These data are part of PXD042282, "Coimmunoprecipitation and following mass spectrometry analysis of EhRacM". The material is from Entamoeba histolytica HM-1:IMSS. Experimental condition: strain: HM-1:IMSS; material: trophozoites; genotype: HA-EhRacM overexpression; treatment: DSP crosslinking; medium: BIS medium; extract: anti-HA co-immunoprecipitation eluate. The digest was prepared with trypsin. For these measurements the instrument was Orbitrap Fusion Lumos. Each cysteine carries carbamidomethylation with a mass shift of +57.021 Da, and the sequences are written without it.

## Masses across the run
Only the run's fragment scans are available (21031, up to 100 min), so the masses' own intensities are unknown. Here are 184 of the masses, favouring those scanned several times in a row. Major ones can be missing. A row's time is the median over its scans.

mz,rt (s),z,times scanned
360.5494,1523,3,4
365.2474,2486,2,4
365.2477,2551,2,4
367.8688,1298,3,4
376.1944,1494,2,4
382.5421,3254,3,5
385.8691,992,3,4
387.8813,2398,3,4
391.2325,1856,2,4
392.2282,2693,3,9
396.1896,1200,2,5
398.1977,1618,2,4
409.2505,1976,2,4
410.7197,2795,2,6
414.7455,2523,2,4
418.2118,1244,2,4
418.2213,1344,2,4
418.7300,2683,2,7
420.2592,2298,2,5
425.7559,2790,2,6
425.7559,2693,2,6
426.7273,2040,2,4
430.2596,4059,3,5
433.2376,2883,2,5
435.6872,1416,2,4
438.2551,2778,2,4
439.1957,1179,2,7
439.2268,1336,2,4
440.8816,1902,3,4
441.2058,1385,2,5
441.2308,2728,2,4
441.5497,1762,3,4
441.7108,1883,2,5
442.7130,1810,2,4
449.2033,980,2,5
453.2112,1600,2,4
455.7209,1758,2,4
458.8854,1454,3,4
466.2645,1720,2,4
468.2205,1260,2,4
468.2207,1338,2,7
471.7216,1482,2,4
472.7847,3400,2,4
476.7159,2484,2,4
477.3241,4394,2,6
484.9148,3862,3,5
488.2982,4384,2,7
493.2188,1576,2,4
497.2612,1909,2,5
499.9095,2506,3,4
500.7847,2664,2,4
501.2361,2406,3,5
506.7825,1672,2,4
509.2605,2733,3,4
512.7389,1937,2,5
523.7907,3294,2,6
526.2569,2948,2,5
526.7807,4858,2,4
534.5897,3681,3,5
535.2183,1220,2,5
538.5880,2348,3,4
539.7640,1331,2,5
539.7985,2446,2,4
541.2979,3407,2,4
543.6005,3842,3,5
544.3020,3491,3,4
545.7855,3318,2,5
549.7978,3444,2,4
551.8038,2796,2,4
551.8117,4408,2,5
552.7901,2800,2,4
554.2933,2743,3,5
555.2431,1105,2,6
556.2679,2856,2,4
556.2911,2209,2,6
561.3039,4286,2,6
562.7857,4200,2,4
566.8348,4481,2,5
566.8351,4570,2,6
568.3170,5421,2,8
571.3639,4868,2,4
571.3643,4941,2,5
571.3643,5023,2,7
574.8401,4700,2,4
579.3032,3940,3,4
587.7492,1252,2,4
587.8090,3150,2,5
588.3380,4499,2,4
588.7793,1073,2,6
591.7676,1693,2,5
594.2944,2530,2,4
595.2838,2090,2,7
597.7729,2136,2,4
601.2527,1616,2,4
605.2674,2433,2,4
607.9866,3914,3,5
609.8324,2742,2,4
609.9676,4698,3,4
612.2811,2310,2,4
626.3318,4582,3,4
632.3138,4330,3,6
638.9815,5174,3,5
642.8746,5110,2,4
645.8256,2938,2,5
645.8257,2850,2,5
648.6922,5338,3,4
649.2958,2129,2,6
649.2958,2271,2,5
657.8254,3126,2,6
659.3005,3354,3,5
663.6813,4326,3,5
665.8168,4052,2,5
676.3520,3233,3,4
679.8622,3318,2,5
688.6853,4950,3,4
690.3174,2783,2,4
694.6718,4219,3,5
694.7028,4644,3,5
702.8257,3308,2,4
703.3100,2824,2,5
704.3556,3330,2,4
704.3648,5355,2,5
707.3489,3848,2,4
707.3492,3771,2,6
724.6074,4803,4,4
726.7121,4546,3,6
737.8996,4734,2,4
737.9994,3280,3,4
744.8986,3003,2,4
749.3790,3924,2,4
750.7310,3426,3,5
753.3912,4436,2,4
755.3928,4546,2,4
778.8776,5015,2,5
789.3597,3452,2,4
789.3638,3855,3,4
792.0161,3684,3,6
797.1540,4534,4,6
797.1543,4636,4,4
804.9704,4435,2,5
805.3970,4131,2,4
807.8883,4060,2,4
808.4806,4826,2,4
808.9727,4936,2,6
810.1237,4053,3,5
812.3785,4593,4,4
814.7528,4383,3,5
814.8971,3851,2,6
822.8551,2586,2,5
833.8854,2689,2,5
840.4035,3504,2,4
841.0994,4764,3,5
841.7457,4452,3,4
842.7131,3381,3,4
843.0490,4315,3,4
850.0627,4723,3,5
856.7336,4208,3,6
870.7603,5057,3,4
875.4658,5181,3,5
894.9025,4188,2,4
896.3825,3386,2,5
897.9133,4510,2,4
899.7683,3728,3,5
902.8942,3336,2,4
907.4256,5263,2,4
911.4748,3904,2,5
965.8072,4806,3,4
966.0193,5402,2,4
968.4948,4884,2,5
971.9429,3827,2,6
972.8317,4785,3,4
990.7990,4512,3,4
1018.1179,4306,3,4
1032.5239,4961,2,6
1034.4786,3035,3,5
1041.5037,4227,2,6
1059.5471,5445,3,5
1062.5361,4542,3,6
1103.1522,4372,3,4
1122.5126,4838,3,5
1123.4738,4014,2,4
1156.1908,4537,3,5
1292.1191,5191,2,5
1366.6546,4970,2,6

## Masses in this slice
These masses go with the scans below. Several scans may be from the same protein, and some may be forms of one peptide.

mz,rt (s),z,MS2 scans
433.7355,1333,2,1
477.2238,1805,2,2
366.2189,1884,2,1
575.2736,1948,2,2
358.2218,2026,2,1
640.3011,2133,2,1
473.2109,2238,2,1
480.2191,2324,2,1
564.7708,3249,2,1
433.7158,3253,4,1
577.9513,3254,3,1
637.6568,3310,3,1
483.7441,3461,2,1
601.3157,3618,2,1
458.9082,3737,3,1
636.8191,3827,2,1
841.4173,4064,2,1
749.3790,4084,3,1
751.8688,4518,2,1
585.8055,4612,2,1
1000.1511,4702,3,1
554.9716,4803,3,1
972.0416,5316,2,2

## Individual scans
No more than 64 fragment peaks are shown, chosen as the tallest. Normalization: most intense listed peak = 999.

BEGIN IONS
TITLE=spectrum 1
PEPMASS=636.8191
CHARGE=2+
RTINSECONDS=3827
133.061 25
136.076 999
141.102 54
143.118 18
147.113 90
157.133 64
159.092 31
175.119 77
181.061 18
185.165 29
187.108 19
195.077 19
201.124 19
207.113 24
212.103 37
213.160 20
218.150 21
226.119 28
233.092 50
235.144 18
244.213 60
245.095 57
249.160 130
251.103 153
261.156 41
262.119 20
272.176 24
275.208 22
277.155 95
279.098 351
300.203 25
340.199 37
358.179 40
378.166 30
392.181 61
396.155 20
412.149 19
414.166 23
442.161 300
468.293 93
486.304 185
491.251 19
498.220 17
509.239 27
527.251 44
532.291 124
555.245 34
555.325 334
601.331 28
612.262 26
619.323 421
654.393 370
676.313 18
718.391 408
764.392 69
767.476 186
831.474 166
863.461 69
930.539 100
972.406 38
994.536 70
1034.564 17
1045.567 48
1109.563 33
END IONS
Peptide call: YDYLVSPLM[Oxidation]R
Certainty: almost certain, 99%
Competing matches: none found
From: Receptor mediated endocytosis protein, putative (EHI_105270, C4M131)
What each peak is:
  136.076 imm(Y)
  175.119 y1+
  185.165 internal-LV-CO
  187.108 internal-VS
  213.160 internal-LV
  249.160 internal-YL-CO
  251.103 a2+
  277.155 internal-YL
  279.098 b2+
  358.179 internal-PLM[Oxidation]
  392.181 internal-DYL
  414.166 a3+
  442.161 b3+
  468.293 y4-CH4SO+
  491.251 internal-DYLV
  527.251 a4+
  532.291 y4+
  555.245 b4+
  555.325 y5-CH4SO+
  619.323 y5+
  654.393 y6-CH4SO+
  718.391 y6+
  767.476 y7-CH4SO+
  831.474 y7+
  930.539 y8-CH4SO+
  994.536 y8+
  1045.567 y9-CH4SO+
  1109.563 y9+
Probable second peptide in the scan: NPGEDVFNGLVYDPNKK/3 at m/z 635.98, with y1+ 147.113, b2+ 212.103, y2+ 275.208, y4+ 486.304, y5+ 601.331, b6+ 612.262, y6+ 764.392, y7+ 863.461

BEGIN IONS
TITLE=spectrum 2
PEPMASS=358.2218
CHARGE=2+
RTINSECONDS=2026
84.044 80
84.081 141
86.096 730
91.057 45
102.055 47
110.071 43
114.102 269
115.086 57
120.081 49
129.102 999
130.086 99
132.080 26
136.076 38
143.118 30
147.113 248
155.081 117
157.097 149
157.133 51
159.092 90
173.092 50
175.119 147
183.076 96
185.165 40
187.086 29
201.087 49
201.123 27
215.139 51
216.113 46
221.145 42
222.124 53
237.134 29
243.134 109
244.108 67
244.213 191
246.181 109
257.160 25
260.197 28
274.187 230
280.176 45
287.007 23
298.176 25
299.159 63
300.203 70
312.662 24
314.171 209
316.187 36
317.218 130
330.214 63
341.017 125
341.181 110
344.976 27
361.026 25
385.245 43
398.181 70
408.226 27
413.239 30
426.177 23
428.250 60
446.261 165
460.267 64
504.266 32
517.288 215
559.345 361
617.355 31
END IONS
Peptide call: GVIEAVK
Certainty: highly likely, 90%
Competing matches: none found
From: Receptor mediated endocytosis protein, putative (EHI_105270, C4M131)
What each peak is:
  84.044 imm(E-H2O)
  84.081 imm(K-NH3)
  86.096 imm(L/I)
  102.055 imm(E)
  129.102 a2+
  130.086 y1-NH3+
  147.113 y1+
  157.097 b2+
  173.092 internal-EA-CO
  183.076 internal-EA-H2O
  201.087 internal-EA
  215.139 internal-IE-CO
  243.134 internal-IE
  246.181 y2+
  280.176 y5++
  314.171 internal-IEA
  317.218 y3+
  413.239 internal-VIEA
  428.250 y4-H2O+
  446.261 y4+
  559.345 y5+

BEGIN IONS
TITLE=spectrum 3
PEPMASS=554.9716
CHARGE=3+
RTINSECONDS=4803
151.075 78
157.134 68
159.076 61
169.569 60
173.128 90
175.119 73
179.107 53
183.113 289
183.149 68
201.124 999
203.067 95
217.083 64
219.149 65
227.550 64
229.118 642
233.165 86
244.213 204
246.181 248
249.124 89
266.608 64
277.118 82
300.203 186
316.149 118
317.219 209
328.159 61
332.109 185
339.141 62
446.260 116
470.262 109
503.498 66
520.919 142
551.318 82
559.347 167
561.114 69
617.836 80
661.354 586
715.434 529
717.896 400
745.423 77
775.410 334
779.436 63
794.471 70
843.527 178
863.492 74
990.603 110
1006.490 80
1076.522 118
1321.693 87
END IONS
Compared with scan 2, this peptide measures about 947.46 Da heavier. Shared peaks include that scan's y2+, y3+, y4+ and y5+.
Peptide call: LDISDEFKGVIEAVK
Certainty: almost certain, 99%
Competing matches: none found
From: Receptor mediated endocytosis protein, putative (EHI_105270, C4M131)
What each peak is:
  201.124 a2+
  203.067 internal-SD
  229.118 b2+
  246.181 y2+
  249.124 internal-EF-CO
  277.118 internal-EF
  316.149 internal-DIS
  317.219 y3+
  332.109 internal-SDE
  446.260 y4+
  551.318 y10-H2O++
  559.347 y5+
  617.836 y11++
  661.354 y12++
  715.434 y7+
  717.896 y13++
  775.410 y14++
  843.527 y8+
  990.603 y9+
  1321.693 y12+

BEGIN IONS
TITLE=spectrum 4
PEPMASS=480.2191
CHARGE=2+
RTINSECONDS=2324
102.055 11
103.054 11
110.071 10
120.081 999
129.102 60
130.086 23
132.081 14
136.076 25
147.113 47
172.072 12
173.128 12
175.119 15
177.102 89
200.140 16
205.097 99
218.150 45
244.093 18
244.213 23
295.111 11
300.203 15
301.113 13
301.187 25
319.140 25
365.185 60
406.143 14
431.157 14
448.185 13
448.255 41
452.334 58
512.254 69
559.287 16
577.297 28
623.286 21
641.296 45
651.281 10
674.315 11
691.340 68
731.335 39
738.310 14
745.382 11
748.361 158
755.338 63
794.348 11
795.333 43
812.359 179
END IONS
Peptide call: FGNEFM[Oxidation]AK
Certainty: almost certain, 99%
Competing matches: none found
From: Receptor mediated endocytosis protein, putative (EHI_105270, C4M131)
What each peak is:
  102.055 imm(E)
  120.081 imm(F)
  129.102 y1-H2O+
  130.086 y1-NH3+
  147.113 y1+
  172.072 internal-GN
  177.102 a2+
  200.140 y2-H2O+
  205.097 b2+
  218.150 y2+
  244.093 internal-NE
  295.111 internal-FM[Oxidation]
  301.113 internal-GNE
  301.187 y3-CH4SO+
  319.140 b3+
  365.185 y3+
  431.157 b4-NH3+
  448.185 b4+
  448.255 y4-CH4SO+
  512.254 y4+
  577.297 y5-CH4SO+
  623.286 y5-H2O+
  641.296 y5+
  691.340 y6-CH4SO+
  738.310 y6-NH3+
  748.361 y7-CH4SO+
  755.338 y6+
  794.348 y7-H2O+
  795.333 y7-NH3+
  812.359 y7+

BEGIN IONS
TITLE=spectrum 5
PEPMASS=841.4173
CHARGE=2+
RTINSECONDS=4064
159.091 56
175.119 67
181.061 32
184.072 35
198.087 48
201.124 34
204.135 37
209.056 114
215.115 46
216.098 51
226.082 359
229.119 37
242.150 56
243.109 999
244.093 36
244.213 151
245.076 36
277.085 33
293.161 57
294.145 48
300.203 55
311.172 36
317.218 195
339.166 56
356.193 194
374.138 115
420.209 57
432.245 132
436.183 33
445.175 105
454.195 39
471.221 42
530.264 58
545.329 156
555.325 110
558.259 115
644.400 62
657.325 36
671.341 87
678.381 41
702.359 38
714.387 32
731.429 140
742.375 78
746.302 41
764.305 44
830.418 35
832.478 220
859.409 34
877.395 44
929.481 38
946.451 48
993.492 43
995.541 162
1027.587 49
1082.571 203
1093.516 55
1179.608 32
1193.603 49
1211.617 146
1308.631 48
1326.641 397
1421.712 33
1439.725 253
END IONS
Peptide call: NQIDESYTSVIDGIK
Certainty: almost certain, 99%
Competing matches: none found
From: a variant or close relative of Receptor mediated endocytosis protein, putative (EHI_105270, C4M131)
What each peak is:
  201.124 internal-ID-CO
  215.115 a2+
  226.082 b2-NH3+
  229.119 internal-ID
  242.150 internal-QI
  243.109 b2+
  245.076 internal-DE
  317.218 y3+
  339.166 b3-NH3+
  356.193 b3+
  432.245 y4+
  454.195 b4-NH3+
  471.221 b4+
  545.329 y5+
  644.400 y6+
  731.429 y7+
  832.478 y8+
  995.541 y9+
  1082.571 y10+
  1193.603 y11-H2O+
  1211.617 y11+
  1308.631 y12-H2O+
  1326.641 y12+
  1421.712 y13-H2O+
  1439.725 y13+

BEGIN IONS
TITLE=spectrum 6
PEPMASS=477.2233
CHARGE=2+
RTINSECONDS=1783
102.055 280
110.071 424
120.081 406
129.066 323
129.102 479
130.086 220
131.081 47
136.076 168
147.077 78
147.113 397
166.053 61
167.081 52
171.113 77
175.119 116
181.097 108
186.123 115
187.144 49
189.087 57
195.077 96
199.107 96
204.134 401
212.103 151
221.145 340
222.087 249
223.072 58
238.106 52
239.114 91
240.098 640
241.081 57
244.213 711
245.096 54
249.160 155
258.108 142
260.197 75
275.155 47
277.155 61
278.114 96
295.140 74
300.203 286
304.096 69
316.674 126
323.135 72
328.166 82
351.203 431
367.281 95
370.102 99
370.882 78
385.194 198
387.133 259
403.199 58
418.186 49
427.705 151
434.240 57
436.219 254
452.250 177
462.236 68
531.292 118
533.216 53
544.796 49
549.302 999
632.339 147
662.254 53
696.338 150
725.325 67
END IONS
Peptide call: EQM[Oxidation]PTFGK
Certainty: almost certain, 99%
Competing matches: none found
From: Receptor mediated endocytosis protein, putative (EHI_105270, C4M131)
What each peak is:
  102.055 a1+
  120.081 imm(F)
  129.102 y1-H2O+
  130.086 y1-NH3+
  147.113 y1+
  171.113 internal-PT-CO
  181.097 internal-PT-H2O
  186.123 y2-H2O+
  199.107 internal-PT
  204.134 y2+
  240.098 b2-H2O+
  241.081 b2-NH3+
  245.096 internal-M[Oxidation]P
  258.108 b2+
  275.155 y5++
  351.203 y3+
  387.133 b3-H2O+
  403.199 internal-PTFG
  434.240 y4-H2O+
  452.250 y4+
  531.292 y5-H2O+
  549.302 y5+
  632.339 y6-CH4SO+
  696.338 y6+

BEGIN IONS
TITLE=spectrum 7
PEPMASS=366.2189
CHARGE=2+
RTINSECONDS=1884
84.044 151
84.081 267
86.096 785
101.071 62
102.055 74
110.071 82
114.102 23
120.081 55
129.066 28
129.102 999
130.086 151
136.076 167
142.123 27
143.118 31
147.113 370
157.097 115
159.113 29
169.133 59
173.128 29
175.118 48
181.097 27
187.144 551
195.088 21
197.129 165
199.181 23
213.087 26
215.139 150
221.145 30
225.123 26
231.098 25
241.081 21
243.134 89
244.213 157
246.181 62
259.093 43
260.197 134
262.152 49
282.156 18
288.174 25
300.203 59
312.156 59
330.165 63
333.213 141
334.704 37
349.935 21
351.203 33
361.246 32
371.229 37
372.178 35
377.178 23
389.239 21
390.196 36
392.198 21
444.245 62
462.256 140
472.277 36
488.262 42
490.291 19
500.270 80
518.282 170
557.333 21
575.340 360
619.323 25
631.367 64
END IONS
Peptide call: GVIESVK
Certainty: almost certain, 98%
Competing matches: none found
From: a variant or close relative of Receptor mediated endocytosis protein, putative (EHI_105270, C4M131)
What each peak is:
  84.044 imm(E-H2O)
  84.081 imm(K-NH3)
  86.096 imm(L/I)
  102.055 imm(E)
  129.102 a2+
  130.086 y1-NH3+
  147.113 y1+
  157.097 b2+
  215.139 internal-IE-CO
  225.123 internal-IE-H2O
  243.134 internal-IE
  246.181 y2+
  288.174 y5++
  312.156 internal-IES-H2O
  330.165 internal-IES
  333.213 y3+
  444.245 y4-H2O+
  462.256 y4+
  557.333 y5-H2O+
  575.340 y5+

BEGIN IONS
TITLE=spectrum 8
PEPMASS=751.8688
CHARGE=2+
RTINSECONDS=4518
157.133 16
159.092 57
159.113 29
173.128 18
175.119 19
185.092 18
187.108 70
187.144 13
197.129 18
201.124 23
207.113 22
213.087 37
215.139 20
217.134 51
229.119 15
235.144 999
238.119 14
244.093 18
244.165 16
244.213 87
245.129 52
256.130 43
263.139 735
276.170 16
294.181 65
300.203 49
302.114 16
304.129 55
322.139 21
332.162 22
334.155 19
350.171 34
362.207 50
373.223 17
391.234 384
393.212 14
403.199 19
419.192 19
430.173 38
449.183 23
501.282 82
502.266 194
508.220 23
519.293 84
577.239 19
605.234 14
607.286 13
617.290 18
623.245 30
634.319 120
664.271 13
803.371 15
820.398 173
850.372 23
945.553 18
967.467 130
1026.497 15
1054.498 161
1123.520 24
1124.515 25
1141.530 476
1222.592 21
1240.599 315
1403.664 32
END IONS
Peptide call: VYVSSFWDQPFK
Certainty: almost certain, 99%
Competing matches: none found
From: Receptor mediated endocytosis protein, putative (EHI_105270, C4M131)
What each peak is:
  159.092 imm(W)
  159.113 internal-VS-CO
  187.108 internal-VS
  235.144 a2+
  244.093 internal-DQ
  245.129 b2-H2O+
  263.139 b2+
  276.170 y2-H2O+
  294.181 y2+
  302.114 internal-WD
  304.129 internal-SSF-H2O
  322.139 internal-SSF
  332.162 internal-YVS-H2O
  334.155 internal-FW
  350.171 internal-YVS
  362.207 b3+
  373.223 y3-H2O+
  391.234 y3+
  430.173 internal-WDQ
  449.183 internal-FWD
  501.282 y4-H2O+
  502.266 y4-NH3+
  508.220 internal-SSFW
  519.293 y4+
  577.239 internal-FWDQ
  617.290 y5-NH3+
  634.319 y5+
  803.371 y6-NH3+
  820.398 y6+
  967.467 y7+
  1054.498 y8+
  1123.520 y9-H2O+
  1124.515 y9-H2O+ iso1
  1141.530 y9+
  1222.592 y10-H2O+
  1240.599 y10+
  1403.664 y11+

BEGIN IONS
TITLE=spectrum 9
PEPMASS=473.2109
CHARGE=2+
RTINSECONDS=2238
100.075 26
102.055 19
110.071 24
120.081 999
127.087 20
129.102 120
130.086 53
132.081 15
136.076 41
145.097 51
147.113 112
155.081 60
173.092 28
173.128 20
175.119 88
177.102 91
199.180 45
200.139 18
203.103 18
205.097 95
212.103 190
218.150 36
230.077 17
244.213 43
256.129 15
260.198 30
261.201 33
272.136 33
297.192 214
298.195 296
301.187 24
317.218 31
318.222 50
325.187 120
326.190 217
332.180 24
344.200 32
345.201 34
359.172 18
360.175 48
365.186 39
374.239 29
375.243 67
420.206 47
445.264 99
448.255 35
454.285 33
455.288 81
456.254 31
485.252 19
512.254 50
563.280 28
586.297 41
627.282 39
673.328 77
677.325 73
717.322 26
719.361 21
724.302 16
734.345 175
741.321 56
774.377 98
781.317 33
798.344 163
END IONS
Peptide call: FGNDFM[Oxidation]AK
Certainty: almost certain, 99%
Competing matches: none found
From: a variant or close relative of Receptor mediated endocytosis protein, putative (EHI_105270, C4M131)
What each peak is:
  120.081 imm(F)
  129.102 y1-H2O+
  130.086 y1-NH3+
  147.113 y1+
  177.102 a2+
  200.139 y2-H2O+
  205.097 b2+
  218.150 y2+
  301.187 y3-CH4SO+
  365.186 y3+
  448.255 y4-CH4SO+
  512.254 y4+
  563.280 y5-CH4SO+
  627.282 y5+
  677.325 y6-CH4SO+
  724.302 y6-NH3+
  734.345 y7-CH4SO+
  741.321 y6+
  781.317 y7-NH3+
  798.344 y7+

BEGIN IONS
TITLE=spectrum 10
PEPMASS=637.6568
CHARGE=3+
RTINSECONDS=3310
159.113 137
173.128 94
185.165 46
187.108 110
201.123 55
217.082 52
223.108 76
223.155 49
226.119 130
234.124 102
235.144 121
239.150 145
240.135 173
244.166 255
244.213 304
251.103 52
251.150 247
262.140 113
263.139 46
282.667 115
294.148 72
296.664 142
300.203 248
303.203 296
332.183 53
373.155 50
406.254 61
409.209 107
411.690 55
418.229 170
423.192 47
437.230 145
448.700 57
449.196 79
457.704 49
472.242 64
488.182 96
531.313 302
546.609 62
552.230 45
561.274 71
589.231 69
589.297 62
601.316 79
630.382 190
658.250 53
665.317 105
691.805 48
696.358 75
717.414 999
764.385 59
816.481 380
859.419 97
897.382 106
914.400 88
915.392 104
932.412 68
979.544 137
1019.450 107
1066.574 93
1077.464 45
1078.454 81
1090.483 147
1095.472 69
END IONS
Peptide call: QKPQM[Oxidation]DTSYVSVIDGVK
Certainty: almost certain, 99%
Competing matches: none found
From: Receptor mediated endocytosis protein, putative (EHI_105270, C4M131)
What each peak is:
  159.113 internal-VS-CO
  187.108 internal-VS
  217.082 internal-DT
  223.108 internal-SY-CO
  226.119 internal-PQ
  235.144 internal-YV-CO
  239.150 b2-H2O+
  240.135 b2-NH3+
  251.103 internal-SY
  263.139 internal-YV
  303.203 y3+
  373.155 internal-PQM[Oxidation]
  418.229 y4+
  423.192 b7++
  457.704 b8-H2O++
  488.182 internal-PQM[Oxidation]D
  531.313 y5+
  589.231 internal-PQM[Oxidation]DT
  630.382 y6+
  717.414 y7+
  816.481 y8+
  914.400 b8-H2O+
  915.392 b8-NH3+
  932.412 b8+
  979.544 y9+
  1066.574 y10+
  1077.464 b9-H2O+
  1078.454 b9-NH3+
  1095.472 b9+

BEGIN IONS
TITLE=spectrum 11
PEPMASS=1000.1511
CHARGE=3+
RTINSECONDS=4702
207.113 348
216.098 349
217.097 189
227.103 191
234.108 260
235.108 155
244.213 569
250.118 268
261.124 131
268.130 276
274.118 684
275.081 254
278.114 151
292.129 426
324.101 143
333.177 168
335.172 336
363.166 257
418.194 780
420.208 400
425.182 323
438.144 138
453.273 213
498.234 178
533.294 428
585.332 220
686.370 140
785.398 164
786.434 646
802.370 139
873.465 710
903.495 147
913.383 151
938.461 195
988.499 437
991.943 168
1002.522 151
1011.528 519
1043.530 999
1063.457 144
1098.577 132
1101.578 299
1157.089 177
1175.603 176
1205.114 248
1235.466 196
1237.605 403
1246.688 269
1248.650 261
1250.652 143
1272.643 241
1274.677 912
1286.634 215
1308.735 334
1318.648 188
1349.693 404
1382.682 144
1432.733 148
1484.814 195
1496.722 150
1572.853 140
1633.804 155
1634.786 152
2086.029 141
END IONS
Peptide call: FSGAYCNLPLLEHM[Oxidation]TFIDSPGVLSGEK
Certainty: almost certain, 99%
Competing matches: none found
From: a variant or close relative of Receptor mediated endocytosis protein, putative (EHI_105270, C4M131)
What each peak is:
  207.113 a2+
  216.098 internal-SGA
  217.097 b2-H2O+
  235.108 b2+
  274.118 b3-H2O+
  275.081 internal-CN
  292.129 b3+
  324.101 internal-YC
  333.177 y3+
  335.172 a4+
  363.166 b4+
  420.208 y4+
  438.144 internal-YCN
  453.273 internal-PLLE
  533.294 y5+
  786.434 y8+
  873.465 y9+
  913.383 b8+
  938.461 y17++
  988.499 y10+
  1011.528 y19-CH4SO++
  1043.530 y19++
  1101.578 y11+
  1157.089 y21++
  1248.650 y12+
  1286.634 y23-CH4SO++
  1318.648 y23++
  1349.693 y13+
  1382.682 y25++
  1432.733 y14-CH4SO+
  1496.722 y14+
  1633.804 y15+
  2086.029 y19+

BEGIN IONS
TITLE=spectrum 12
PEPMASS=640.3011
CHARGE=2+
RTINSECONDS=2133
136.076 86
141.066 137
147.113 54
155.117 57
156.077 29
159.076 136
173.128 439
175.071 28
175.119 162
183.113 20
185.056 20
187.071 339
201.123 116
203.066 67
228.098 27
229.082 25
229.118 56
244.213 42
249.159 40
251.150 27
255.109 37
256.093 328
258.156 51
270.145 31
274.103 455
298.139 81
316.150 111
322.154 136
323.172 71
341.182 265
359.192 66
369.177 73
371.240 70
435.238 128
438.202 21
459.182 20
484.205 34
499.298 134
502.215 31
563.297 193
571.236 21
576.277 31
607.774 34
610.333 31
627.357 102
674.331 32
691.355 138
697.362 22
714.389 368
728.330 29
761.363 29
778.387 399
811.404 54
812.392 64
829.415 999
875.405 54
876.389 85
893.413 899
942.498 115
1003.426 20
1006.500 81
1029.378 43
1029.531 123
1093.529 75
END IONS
Peptide call: ADSIDSQQLM[Oxidation]R
Certainty: almost certain, 99%
Competing matches: none found
From: Receptor mediated endocytosis protein, putative (EHI_105270, C4M131)
What each peak is:
  159.076 a2+
  173.128 internal-SI-CO
  175.071 internal-DS-CO
  175.119 y1+
  183.113 internal-SI-H2O
  185.056 internal-DS-H2O
  187.071 b2+
  201.123 internal-SI
  203.066 internal-DS
  229.118 internal-ID
  256.093 b3-H2O+
  258.156 y2-CH4SO+
  274.103 b3+
  298.139 internal-DSI-H2O
  316.150 internal-DSI
  322.154 y2+
  369.177 b4-H2O+
  371.240 y3-CH4SO+
  435.238 y3+
  438.202 y7-H2O++
  459.182 internal-DSQQ
  484.205 b5-H2O+
  499.298 y4-CH4SO+
  502.215 b5+
  563.297 y4+
  571.236 b6-H2O+
  627.357 y5-CH4SO+
  674.331 y5-NH3+
  691.355 y5+
  714.389 y6-CH4SO+
  761.363 y6-NH3+
  778.387 y6+
  829.415 y7-CH4SO+
  875.405 y7-H2O+
  876.389 y7-NH3+
  893.413 y7+
  942.498 y8-CH4SO+
  1006.500 y8+
  1029.531 y9-CH4SO+
  1093.529 y9+

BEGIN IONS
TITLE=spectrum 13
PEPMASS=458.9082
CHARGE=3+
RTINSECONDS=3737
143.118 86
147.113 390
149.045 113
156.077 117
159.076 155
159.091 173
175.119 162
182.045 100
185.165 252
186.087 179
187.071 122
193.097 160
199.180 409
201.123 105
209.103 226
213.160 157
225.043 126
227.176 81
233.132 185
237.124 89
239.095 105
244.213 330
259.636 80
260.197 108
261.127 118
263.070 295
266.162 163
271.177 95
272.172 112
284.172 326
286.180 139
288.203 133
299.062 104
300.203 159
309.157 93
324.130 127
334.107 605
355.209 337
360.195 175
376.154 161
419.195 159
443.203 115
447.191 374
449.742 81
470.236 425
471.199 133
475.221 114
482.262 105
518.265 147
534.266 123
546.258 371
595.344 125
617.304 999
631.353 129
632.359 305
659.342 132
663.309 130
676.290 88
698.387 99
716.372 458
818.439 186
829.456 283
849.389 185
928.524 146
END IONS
Peptide call: ADM[Oxidation]IVLVFDAHK
Certainty: almost certain, 99%
Competing matches: none found
From: Receptor mediated endocytosis protein, putative (EHI_105270, C4M131)
What each peak is:
  147.113 y1+
  159.076 a2+
  185.165 internal-IV-CO
  187.071 b2+
  209.103 internal-AH
  213.160 internal-IV
  233.132 internal-M[Oxidation]I-CO
  261.127 internal-M[Oxidation]I
  263.070 internal-DM[Oxidation]
  266.162 y2-H2O+
  284.172 y2+
  309.157 y5++
  324.130 internal-DAH
  334.107 b3+
  355.209 y3+
  360.195 internal-M[Oxidation]IV
  376.154 internal-DM[Oxidation]I
  419.195 a4+
  447.191 b4+
  470.236 y4+
  471.199 internal-FDAH
  475.221 internal-DM[Oxidation]IV
  482.262 b5-CH4SO+
  518.265 a5+
  546.258 b5+
  595.344 b6-CH4SO+
  617.304 y5+
  659.342 b6+
  716.372 y6+
  829.456 y7+
  928.524 y8+

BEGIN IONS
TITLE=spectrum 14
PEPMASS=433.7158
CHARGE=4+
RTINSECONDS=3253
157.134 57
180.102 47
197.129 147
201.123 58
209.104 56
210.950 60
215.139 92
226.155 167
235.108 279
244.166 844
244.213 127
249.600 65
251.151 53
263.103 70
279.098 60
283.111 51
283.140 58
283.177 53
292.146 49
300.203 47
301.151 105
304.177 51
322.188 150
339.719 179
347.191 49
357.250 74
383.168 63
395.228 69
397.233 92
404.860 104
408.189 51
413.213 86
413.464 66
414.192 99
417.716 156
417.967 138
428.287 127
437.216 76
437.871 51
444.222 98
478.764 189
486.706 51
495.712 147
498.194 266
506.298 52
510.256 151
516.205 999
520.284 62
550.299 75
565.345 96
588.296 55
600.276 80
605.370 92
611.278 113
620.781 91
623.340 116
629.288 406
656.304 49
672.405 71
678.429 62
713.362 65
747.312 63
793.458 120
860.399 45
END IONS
Peptide call: ERDDLM[Oxidation]YDLHALPK
Certainty: almost certain, 99%
Competing matches: none found
From: Receptor mediated endocytosis protein, putative (EHI_105270, C4M131)
What each peak is:
  209.104 internal-HA
  226.155 y2-H2O+
  244.166 y2+
  249.600 b4-H2O++
  251.151 internal-LH
  279.098 internal-YD
  283.177 y5++
  322.188 internal-LHA
  339.719 y6++
  357.250 y3+
  383.168 b3-H2O+
  397.233 y7++
  417.716 precursor-CH4SO++++
  417.967 precursor-CH4SO++++ iso1
  428.287 y4+
  437.216 internal-DLHA
  478.764 y8++
  498.194 b4-H2O+
  516.205 b4+
  565.345 y5+
  611.278 b5-H2O+
  629.288 b5+
  678.429 y6+
  793.458 y7+

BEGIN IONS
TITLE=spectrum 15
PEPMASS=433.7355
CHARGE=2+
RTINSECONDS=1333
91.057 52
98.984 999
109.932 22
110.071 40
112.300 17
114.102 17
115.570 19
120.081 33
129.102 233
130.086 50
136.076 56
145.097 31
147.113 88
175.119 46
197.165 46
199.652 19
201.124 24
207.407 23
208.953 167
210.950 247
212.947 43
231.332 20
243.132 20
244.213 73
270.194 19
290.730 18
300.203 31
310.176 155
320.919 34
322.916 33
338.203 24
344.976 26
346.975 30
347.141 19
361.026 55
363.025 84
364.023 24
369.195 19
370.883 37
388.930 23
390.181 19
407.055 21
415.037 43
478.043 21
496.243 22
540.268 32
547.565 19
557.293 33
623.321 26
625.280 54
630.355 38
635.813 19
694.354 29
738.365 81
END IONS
Peptide call: KLEADYK
Certainty: almost certain, 99%
Competing matches: none found
From: Receptor mediated endocytosis protein, putative (EHI_105270, C4M131)
What each peak is:
  129.102 y1-H2O+
  130.086 y1-NH3+
  136.076 imm(Y)
  147.113 y1+
  310.176 y2+
  496.243 y4+
  540.268 b5-NH3+
  557.293 b5+
  625.280 y5+
  738.365 y6+

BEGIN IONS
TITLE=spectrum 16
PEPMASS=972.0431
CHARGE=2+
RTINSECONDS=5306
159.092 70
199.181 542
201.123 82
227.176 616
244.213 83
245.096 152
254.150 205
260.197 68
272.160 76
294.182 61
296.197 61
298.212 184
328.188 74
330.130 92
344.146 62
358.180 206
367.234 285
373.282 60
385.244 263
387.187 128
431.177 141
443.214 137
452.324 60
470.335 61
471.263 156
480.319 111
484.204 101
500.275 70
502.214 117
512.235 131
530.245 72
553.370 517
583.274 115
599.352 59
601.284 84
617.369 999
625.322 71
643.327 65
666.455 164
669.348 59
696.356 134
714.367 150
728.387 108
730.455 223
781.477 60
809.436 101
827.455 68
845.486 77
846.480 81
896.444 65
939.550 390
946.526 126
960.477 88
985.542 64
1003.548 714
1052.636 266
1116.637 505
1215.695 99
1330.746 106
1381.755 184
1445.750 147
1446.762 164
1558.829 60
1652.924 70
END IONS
Peptide call: LIASIDDVLGTDIPM[Oxidation]LLK
Certainty: almost certain, 99%
Competing matches: none found
From: a variant or close relative of Receptor mediated endocytosis protein, putative (EHI_105270, C4M131)
What each peak is:
  199.181 a2+
  201.123 internal-SI
  227.176 b2+
  245.096 internal-PM[Oxidation]
  254.150 internal-IAS-H2O
  260.197 y2+
  272.160 internal-IAS
  298.212 b3+
  328.188 internal-DVL
  330.130 internal-DDV
  344.146 internal-IDD
  358.180 internal-IPM[Oxidation]
  367.234 b4-H2O+
  373.282 y3+
  385.244 b4+
  387.187 internal-ASID
  431.177 internal-SIDD
  443.214 internal-IDDV
  471.263 internal-IPM[Oxidation]L
  480.319 b5-H2O+
  553.370 y5-CH4SO+
  599.352 y11-H2O++
  617.369 y5+
  666.455 y6-CH4SO+
  714.367 y13-H2O++
  728.387 b7+
  730.455 y6+
  781.477 y7-CH4SO+
  809.436 b8-H2O+
  827.455 b8+
  845.486 y7+
  939.550 y9-CH4SO+
  946.526 y8+
  985.542 y9-H2O+
  1003.548 y9+
  1052.636 y10-CH4SO+
  1116.637 y10+
  1215.695 y11+
  1330.746 y12+
  1381.755 y13-CH4SO+
  1445.750 y13+
  1446.762 y13+ iso1
  1558.829 y14+

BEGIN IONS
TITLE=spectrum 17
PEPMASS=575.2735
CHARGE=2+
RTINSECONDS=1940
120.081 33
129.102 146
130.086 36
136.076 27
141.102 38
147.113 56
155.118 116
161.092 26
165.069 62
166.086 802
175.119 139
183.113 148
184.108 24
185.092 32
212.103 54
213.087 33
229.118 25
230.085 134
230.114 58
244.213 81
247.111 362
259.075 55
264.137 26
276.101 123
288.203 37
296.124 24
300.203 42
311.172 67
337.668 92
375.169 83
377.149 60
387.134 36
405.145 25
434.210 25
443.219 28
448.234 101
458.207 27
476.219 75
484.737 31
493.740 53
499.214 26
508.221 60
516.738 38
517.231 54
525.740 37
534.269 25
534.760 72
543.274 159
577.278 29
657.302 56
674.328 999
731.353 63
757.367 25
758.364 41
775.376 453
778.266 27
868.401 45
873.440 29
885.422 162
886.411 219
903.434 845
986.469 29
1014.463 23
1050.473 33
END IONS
Peptide call: VM[Oxidation]QTPECLR
Certainty: almost certain, 99%
Competing matches: none found
From: Receptor mediated endocytosis protein, putative (EHI_105270, C4M131)
What each peak is:
  175.119 y1+
  183.113 b2-CH4SO+
  212.103 internal-QT-H2O
  230.114 internal-QT
  247.111 b2+
  276.101 internal-M[Oxidation]Q
  288.203 y2+
  311.172 b3-CH4SO+
  337.668 y5++
  375.169 b3+
  377.149 internal-M[Oxidation]QT
  387.134 internal-PEC
  443.219 y7-H2O++
  448.234 y3+
  458.207 b4-H2O+
  476.219 b4+
  493.740 y8-CH4SO++
  516.738 y8-H2O++
  517.231 y8-NH3++
  525.740 y8++
  543.274 precursor-CH4SO++
  577.278 y4+
  657.302 y5-NH3+
  674.328 y5+
  757.367 y6-H2O+
  775.376 y6+
  885.422 y7-H2O+
  886.411 y7-NH3+
  903.434 y7+
  986.469 y8-CH4SO+
  1050.473 y8+

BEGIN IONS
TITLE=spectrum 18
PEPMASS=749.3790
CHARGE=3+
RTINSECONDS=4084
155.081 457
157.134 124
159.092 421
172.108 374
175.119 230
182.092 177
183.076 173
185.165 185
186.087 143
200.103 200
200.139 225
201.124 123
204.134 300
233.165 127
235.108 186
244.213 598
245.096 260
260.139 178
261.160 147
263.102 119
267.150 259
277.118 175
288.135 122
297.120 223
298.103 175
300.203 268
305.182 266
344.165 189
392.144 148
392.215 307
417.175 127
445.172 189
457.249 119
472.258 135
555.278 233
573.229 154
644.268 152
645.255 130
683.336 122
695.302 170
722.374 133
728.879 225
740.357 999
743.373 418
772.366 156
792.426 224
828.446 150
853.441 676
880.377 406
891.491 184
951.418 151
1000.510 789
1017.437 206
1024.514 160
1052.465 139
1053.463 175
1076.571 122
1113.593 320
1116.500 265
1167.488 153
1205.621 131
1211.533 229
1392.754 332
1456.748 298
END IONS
Peptide call: QADFEAKPM[Oxidation]VLFLGQYSTGK
Certainty: almost certain, 99%
Competing matches: none found
From: Receptor mediated endocytosis protein, putative (EHI_105270, C4M131)
What each peak is:
  172.108 a2+
  182.092 b2-H2O+
  183.076 b2-NH3+
  186.087 internal-GQ
  200.103 b2+
  200.139 internal-AK
  204.134 y2+
  233.165 internal-LF-CO
  235.108 internal-DF-CO
  245.096 internal-PM[Oxidation]
  261.160 internal-LF
  263.102 internal-DF
  277.118 internal-FE
  297.120 b3-H2O+
  298.103 b3-NH3+
  305.182 y3+
  344.165 internal-PM[Oxidation]V
  392.144 internal-DFE
  392.215 y4+
  445.172 b4-NH3+
  457.249 internal-PM[Oxidation]VL
  472.258 internal-KPM[Oxidation]V
  555.278 y5+
  573.229 b5-H2O+
  644.268 b6-H2O+
  645.255 b6-NH3+
  683.336 y6+
  728.879 y13++
  740.357 y7+
  743.373 precursor-H2O+++
  772.366 b7-H2O+
  828.446 y15++
  853.441 y8+
  1000.510 y9+
  1017.437 b9-NH3+
  1113.593 y10+
  1116.500 b10-NH3+
  1392.754 y13-CH4SO+
  1456.748 y13+

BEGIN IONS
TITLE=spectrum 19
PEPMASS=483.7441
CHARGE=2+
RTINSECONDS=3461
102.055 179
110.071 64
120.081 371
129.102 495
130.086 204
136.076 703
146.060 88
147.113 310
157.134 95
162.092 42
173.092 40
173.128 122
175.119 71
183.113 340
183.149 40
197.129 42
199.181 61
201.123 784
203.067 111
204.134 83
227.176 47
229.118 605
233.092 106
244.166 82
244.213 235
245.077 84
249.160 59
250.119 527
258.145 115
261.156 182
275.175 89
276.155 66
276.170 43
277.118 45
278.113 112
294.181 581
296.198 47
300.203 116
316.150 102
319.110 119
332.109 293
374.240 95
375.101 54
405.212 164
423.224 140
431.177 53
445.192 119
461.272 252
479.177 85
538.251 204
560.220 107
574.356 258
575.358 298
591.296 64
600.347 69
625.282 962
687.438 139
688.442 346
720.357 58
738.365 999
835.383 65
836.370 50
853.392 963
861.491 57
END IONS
Compared with scan 3, this peptide measures about 696.42 Da lighter. Shared peaks include scan 3's b2+. Moved by the same mass: scan 3's y8+ to 147.113 (y1+ here), y9+ to 294.181 (y2+ here), y12+ to 625.282 (y5+ here).
Peptide call: LDISDEFK
Certainty: almost certain, 99%
Competing matches: none found
From: Receptor mediated endocytosis protein, putative (EHI_105270, C4M131)
What each peak is:
  102.055 imm(E)
  120.081 imm(F)
  129.102 y1-H2O+
  130.086 y1-NH3+
  147.113 y1+
  201.123 a2+
  203.067 internal-SD
  229.118 b2+
  245.077 internal-DE
  276.170 y2-H2O+
  277.118 internal-EF
  294.181 y2+
  316.150 internal-DIS
  332.109 internal-SDE
  405.212 y3-H2O+
  423.224 y3+
  431.177 internal-DISD
  445.192 internal-ISDE
  479.177 internal-SDEF
  538.251 y4+
  625.282 y5+
  720.357 y6-H2O+
  738.365 y6+
  835.383 y7-H2O+
  836.370 y7-NH3+
  853.392 y7+
Probable second peptide in the scan: NYIISLGGK/2 at m/z 482.78, with y2+ 204.134, y3+ 261.156, b2+ 278.113, y4+ 374.240, y5+ 461.272, y6+ 574.356, y7+ 687.438

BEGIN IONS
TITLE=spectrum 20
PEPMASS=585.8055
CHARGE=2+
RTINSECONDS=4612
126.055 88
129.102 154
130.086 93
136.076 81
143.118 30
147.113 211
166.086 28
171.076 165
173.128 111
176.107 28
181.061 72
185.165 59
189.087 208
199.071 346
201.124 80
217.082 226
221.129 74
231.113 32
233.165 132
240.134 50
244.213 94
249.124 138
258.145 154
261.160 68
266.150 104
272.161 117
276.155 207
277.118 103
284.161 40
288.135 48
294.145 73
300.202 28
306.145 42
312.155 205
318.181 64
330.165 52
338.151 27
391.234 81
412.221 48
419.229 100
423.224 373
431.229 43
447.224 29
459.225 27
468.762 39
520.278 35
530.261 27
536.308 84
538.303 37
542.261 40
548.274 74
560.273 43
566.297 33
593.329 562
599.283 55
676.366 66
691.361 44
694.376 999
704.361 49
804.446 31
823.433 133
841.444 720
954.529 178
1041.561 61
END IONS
Peptide call: ESLFTGLFEK
Certainty: almost certain, 99%
Competing matches: none found
From: Receptor mediated endocytosis protein, putative (EHI_105270, C4M131)
What each peak is:
  129.102 y1-H2O+
  130.086 y1-NH3+
  147.113 y1+
  173.128 internal-SL-CO
  189.087 a2+
  199.071 b2-H2O+
  201.124 internal-SL
  217.082 b2+
  221.129 internal-FT-CO
  231.113 internal-FT-H2O
  233.165 internal-LF-CO
  249.124 internal-FT
  258.145 y2-H2O+
  261.160 internal-LF
  272.161 internal-TGL
  276.155 y2+
  277.118 internal-FE
  288.135 internal-FTG-H2O
  306.145 internal-FTG
  312.155 b3-H2O+
  318.181 internal-GLF
  330.165 b3+
  412.221 y7-H2O++
  419.229 internal-LFTG
  423.224 y3+
  447.224 internal-GLFE
  459.225 b4-H2O+
  468.762 y8-H2O++
  536.308 y4+
  560.273 b5-H2O+
  593.329 y5+
  676.366 y6-H2O+
  694.376 y6+
  823.433 y7-H2O+
  841.444 y7+
  954.529 y8+
  1041.561 y9+

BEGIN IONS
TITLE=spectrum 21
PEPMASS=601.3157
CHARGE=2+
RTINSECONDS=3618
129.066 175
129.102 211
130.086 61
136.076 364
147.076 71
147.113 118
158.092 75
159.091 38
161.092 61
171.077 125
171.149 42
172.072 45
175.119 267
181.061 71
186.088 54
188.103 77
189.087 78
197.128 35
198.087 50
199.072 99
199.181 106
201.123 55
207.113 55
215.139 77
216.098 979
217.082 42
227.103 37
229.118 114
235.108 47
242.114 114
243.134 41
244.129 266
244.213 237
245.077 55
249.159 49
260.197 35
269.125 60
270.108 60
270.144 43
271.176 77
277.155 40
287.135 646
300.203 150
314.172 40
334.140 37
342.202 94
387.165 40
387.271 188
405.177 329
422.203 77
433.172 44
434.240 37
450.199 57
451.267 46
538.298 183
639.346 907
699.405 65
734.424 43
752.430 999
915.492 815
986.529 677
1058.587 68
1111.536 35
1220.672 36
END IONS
Peptide call: TNAYITSYLR
Certainty: almost certain, 99%
Competing matches: none found
From: a variant or close relative of Receptor mediated endocytosis protein, putative (EHI_105270, C4M131)
What each peak is:
  136.076 imm(Y)
  158.092 y1-NH3+
  161.092 internal-TS-CO
  171.077 internal-TS-H2O
  175.119 y1+
  186.088 internal-NA
  188.103 a2+
  189.087 internal-TS
  197.128 internal-IT-H2O
  198.087 b2-H2O+
  199.072 b2-NH3+
  207.113 internal-AY-CO
  215.139 internal-IT
  216.098 b2+
  235.108 internal-AY
  249.159 internal-YI-CO
  269.125 b3-H2O+
  270.108 b3-NH3+
  271.176 y2-NH3+
  277.155 internal-YI
  287.135 b3+
  422.203 a4+
  433.172 b4-NH3+
  434.240 y3-NH3+
  450.199 b4+
  451.267 y3+
  538.298 y4+
  639.346 y5+
  734.424 y6-H2O+
  752.430 y6+
  915.492 y7+
  986.529 y8+

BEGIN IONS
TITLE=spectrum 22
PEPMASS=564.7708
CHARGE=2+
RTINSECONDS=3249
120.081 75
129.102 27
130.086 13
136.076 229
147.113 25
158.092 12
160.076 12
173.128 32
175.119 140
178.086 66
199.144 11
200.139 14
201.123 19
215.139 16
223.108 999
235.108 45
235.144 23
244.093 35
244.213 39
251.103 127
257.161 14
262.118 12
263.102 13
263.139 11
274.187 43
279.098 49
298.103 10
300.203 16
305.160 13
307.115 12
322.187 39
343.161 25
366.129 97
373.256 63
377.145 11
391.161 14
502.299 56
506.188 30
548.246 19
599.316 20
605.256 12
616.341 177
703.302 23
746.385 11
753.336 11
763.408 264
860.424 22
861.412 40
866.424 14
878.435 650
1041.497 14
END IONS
Peptide call: SYDFNEVVR
Certainty: almost certain, 99%
Competing matches: none found
From: Receptor mediated endocytosis protein, putative (EHI_105270, C4M131)
What each peak is:
  120.081 imm(F)
  136.076 imm(Y)
  158.092 y1-NH3+
  175.119 y1+
  199.144 internal-VV
  223.108 a2+
  235.108 internal-DF-CO
  244.093 internal-NE
  251.103 b2+
  257.161 y2-NH3+
  262.118 internal-FN
  263.102 internal-DF
  274.187 y2+
  279.098 internal-YD
  343.161 internal-NEV
  366.129 b3+
  373.256 y3+
  377.145 internal-DFN
  391.161 internal-FNE
  502.299 y4+
  506.188 internal-DFNE
  599.316 y5-NH3+
  616.341 y5+
  746.385 y6-NH3+
  763.408 y6+
  860.424 y7-H2O+
  861.412 y7-NH3+
  878.435 y7+
  1041.497 y8+

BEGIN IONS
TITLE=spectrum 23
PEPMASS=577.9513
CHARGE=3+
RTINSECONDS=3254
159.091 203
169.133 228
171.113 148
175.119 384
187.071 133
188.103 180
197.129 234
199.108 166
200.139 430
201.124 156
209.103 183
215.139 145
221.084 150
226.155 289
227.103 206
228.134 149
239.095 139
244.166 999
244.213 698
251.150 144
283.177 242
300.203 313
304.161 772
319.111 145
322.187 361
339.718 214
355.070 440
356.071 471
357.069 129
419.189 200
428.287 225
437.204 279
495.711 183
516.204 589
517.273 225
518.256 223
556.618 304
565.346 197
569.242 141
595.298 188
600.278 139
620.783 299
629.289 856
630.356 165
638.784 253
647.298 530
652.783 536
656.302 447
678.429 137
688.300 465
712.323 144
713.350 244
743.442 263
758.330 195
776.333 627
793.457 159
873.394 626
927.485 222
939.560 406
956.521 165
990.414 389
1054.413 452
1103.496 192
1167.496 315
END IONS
The same neutral mass as scan 14, in a different charge state and at about the same time. Recurring here: scan 14's b5+, y2+, y4+, y5+, y5++, y6+, y6++ and y7+.
Peptide call: ERDDLM[Oxidation]YDLHALPK
Certainty: almost certain, 99%
Competing matches: none found
From: Receptor mediated endocytosis protein, putative (EHI_105270, C4M131)
What each peak is:
  226.155 y2-H2O+
  244.166 y2+
  283.177 y5++
  322.187 internal-LHA
  339.718 y6++
  428.287 y4+
  516.204 b4+
  556.618 precursor-CH4SO+++
  565.346 y5+
  629.289 b5+
  652.783 b10++
  678.429 y6+
  688.300 b11++
  712.323 b6-CH4SO+
  793.457 y7+
  956.521 y8+
  990.414 b8-CH4SO+
  1054.413 b8+
  1103.496 b9-CH4SO+
  1167.496 b9+

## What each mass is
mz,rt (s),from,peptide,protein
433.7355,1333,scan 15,KLEADYK,"Receptor mediated endocytosis protein, putative (C4M131)"
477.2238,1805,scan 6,EQM[Oxidation]PTFGK,"Receptor mediated endocytosis protein, putative (C4M131)"
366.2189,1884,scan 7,GVIESVK,"a variant or close relative of Receptor mediated endocytosis protein, putative (C4M131)"
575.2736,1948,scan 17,VM[Oxidation]QTPECLR,"Receptor mediated endocytosis protein, putative (C4M131)"
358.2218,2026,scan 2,GVIEAVK,"Receptor mediated endocytosis protein, putative (C4M131)"
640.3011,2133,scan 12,ADSIDSQQLM[Oxidation]R,"Receptor mediated endocytosis protein, putative (C4M131)"
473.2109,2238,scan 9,FGNDFM[Oxidation]AK,"a variant or close relative of Receptor mediated endocytosis protein, putative (C4M131)"
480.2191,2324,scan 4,FGNEFM[Oxidation]AK,"Receptor mediated endocytosis protein, putative (C4M131)"
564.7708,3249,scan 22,SYDFNEVVR,"Receptor mediated endocytosis protein, putative (C4M131)"
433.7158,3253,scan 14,ERDDLM[Oxidation]YDLHALPK,"Receptor mediated endocytosis protein, putative (C4M131)"
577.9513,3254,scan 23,ERDDLM[Oxidation]YDLHALPK,"Receptor mediated endocytosis protein, putative (C4M131)"
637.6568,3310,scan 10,QKPQM[Oxidation]DTSYVSVIDGVK,"Receptor mediated endocytosis protein, putative (C4M131)"
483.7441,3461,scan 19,LDISDEFK,"Receptor mediated endocytosis protein, putative (C4M131)"
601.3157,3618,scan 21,TNAYITSYLR,"a variant or close relative of Receptor mediated endocytosis protein, putative (C4M131)"
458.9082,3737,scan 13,ADM[Oxidation]IVLVFDAHK,"Receptor mediated endocytosis protein, putative (C4M131)"
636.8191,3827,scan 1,YDYLVSPLM[Oxidation]R,"Receptor mediated endocytosis protein, putative (C4M131)"
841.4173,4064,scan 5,NQIDESYTSVIDGIK,"a variant or close relative of Receptor mediated endocytosis protein, putative (C4M131)"
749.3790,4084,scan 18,QADFEAKPM[Oxidation]VLFLGQYSTGK,"Receptor mediated endocytosis protein, putative (C4M131)"
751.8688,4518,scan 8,VYVSSFWDQPFK,"Receptor mediated endocytosis protein, putative (C4M131)"
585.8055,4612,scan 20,ESLFTGLFEK,"Receptor mediated endocytosis protein, putative (C4M131)"
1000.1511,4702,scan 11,FSGAYCNLPLLEHM[Oxidation]TFIDSPGVLSGEK,"a variant or close relative of Receptor mediated endocytosis protein, putative (C4M131)"
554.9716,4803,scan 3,LDISDEFKGVIEAVK,"Receptor mediated endocytosis protein, putative (C4M131)"
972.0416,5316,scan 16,LIASIDDVLGTDIPM[Oxidation]LLK,"a variant or close relative of Receptor mediated endocytosis protein, putative (C4M131)"

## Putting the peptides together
- Scans 1, 2, 3, 4, 5, 6, 7, 8, 9, 10, 11, 12, 13, 14, 15, 16, 17, 18, 19, 20, 21, 22 and 23: 22 peptides of Receptor mediated endocytosis protein, putative (EHI_105270, C4M131) or of its close relatives.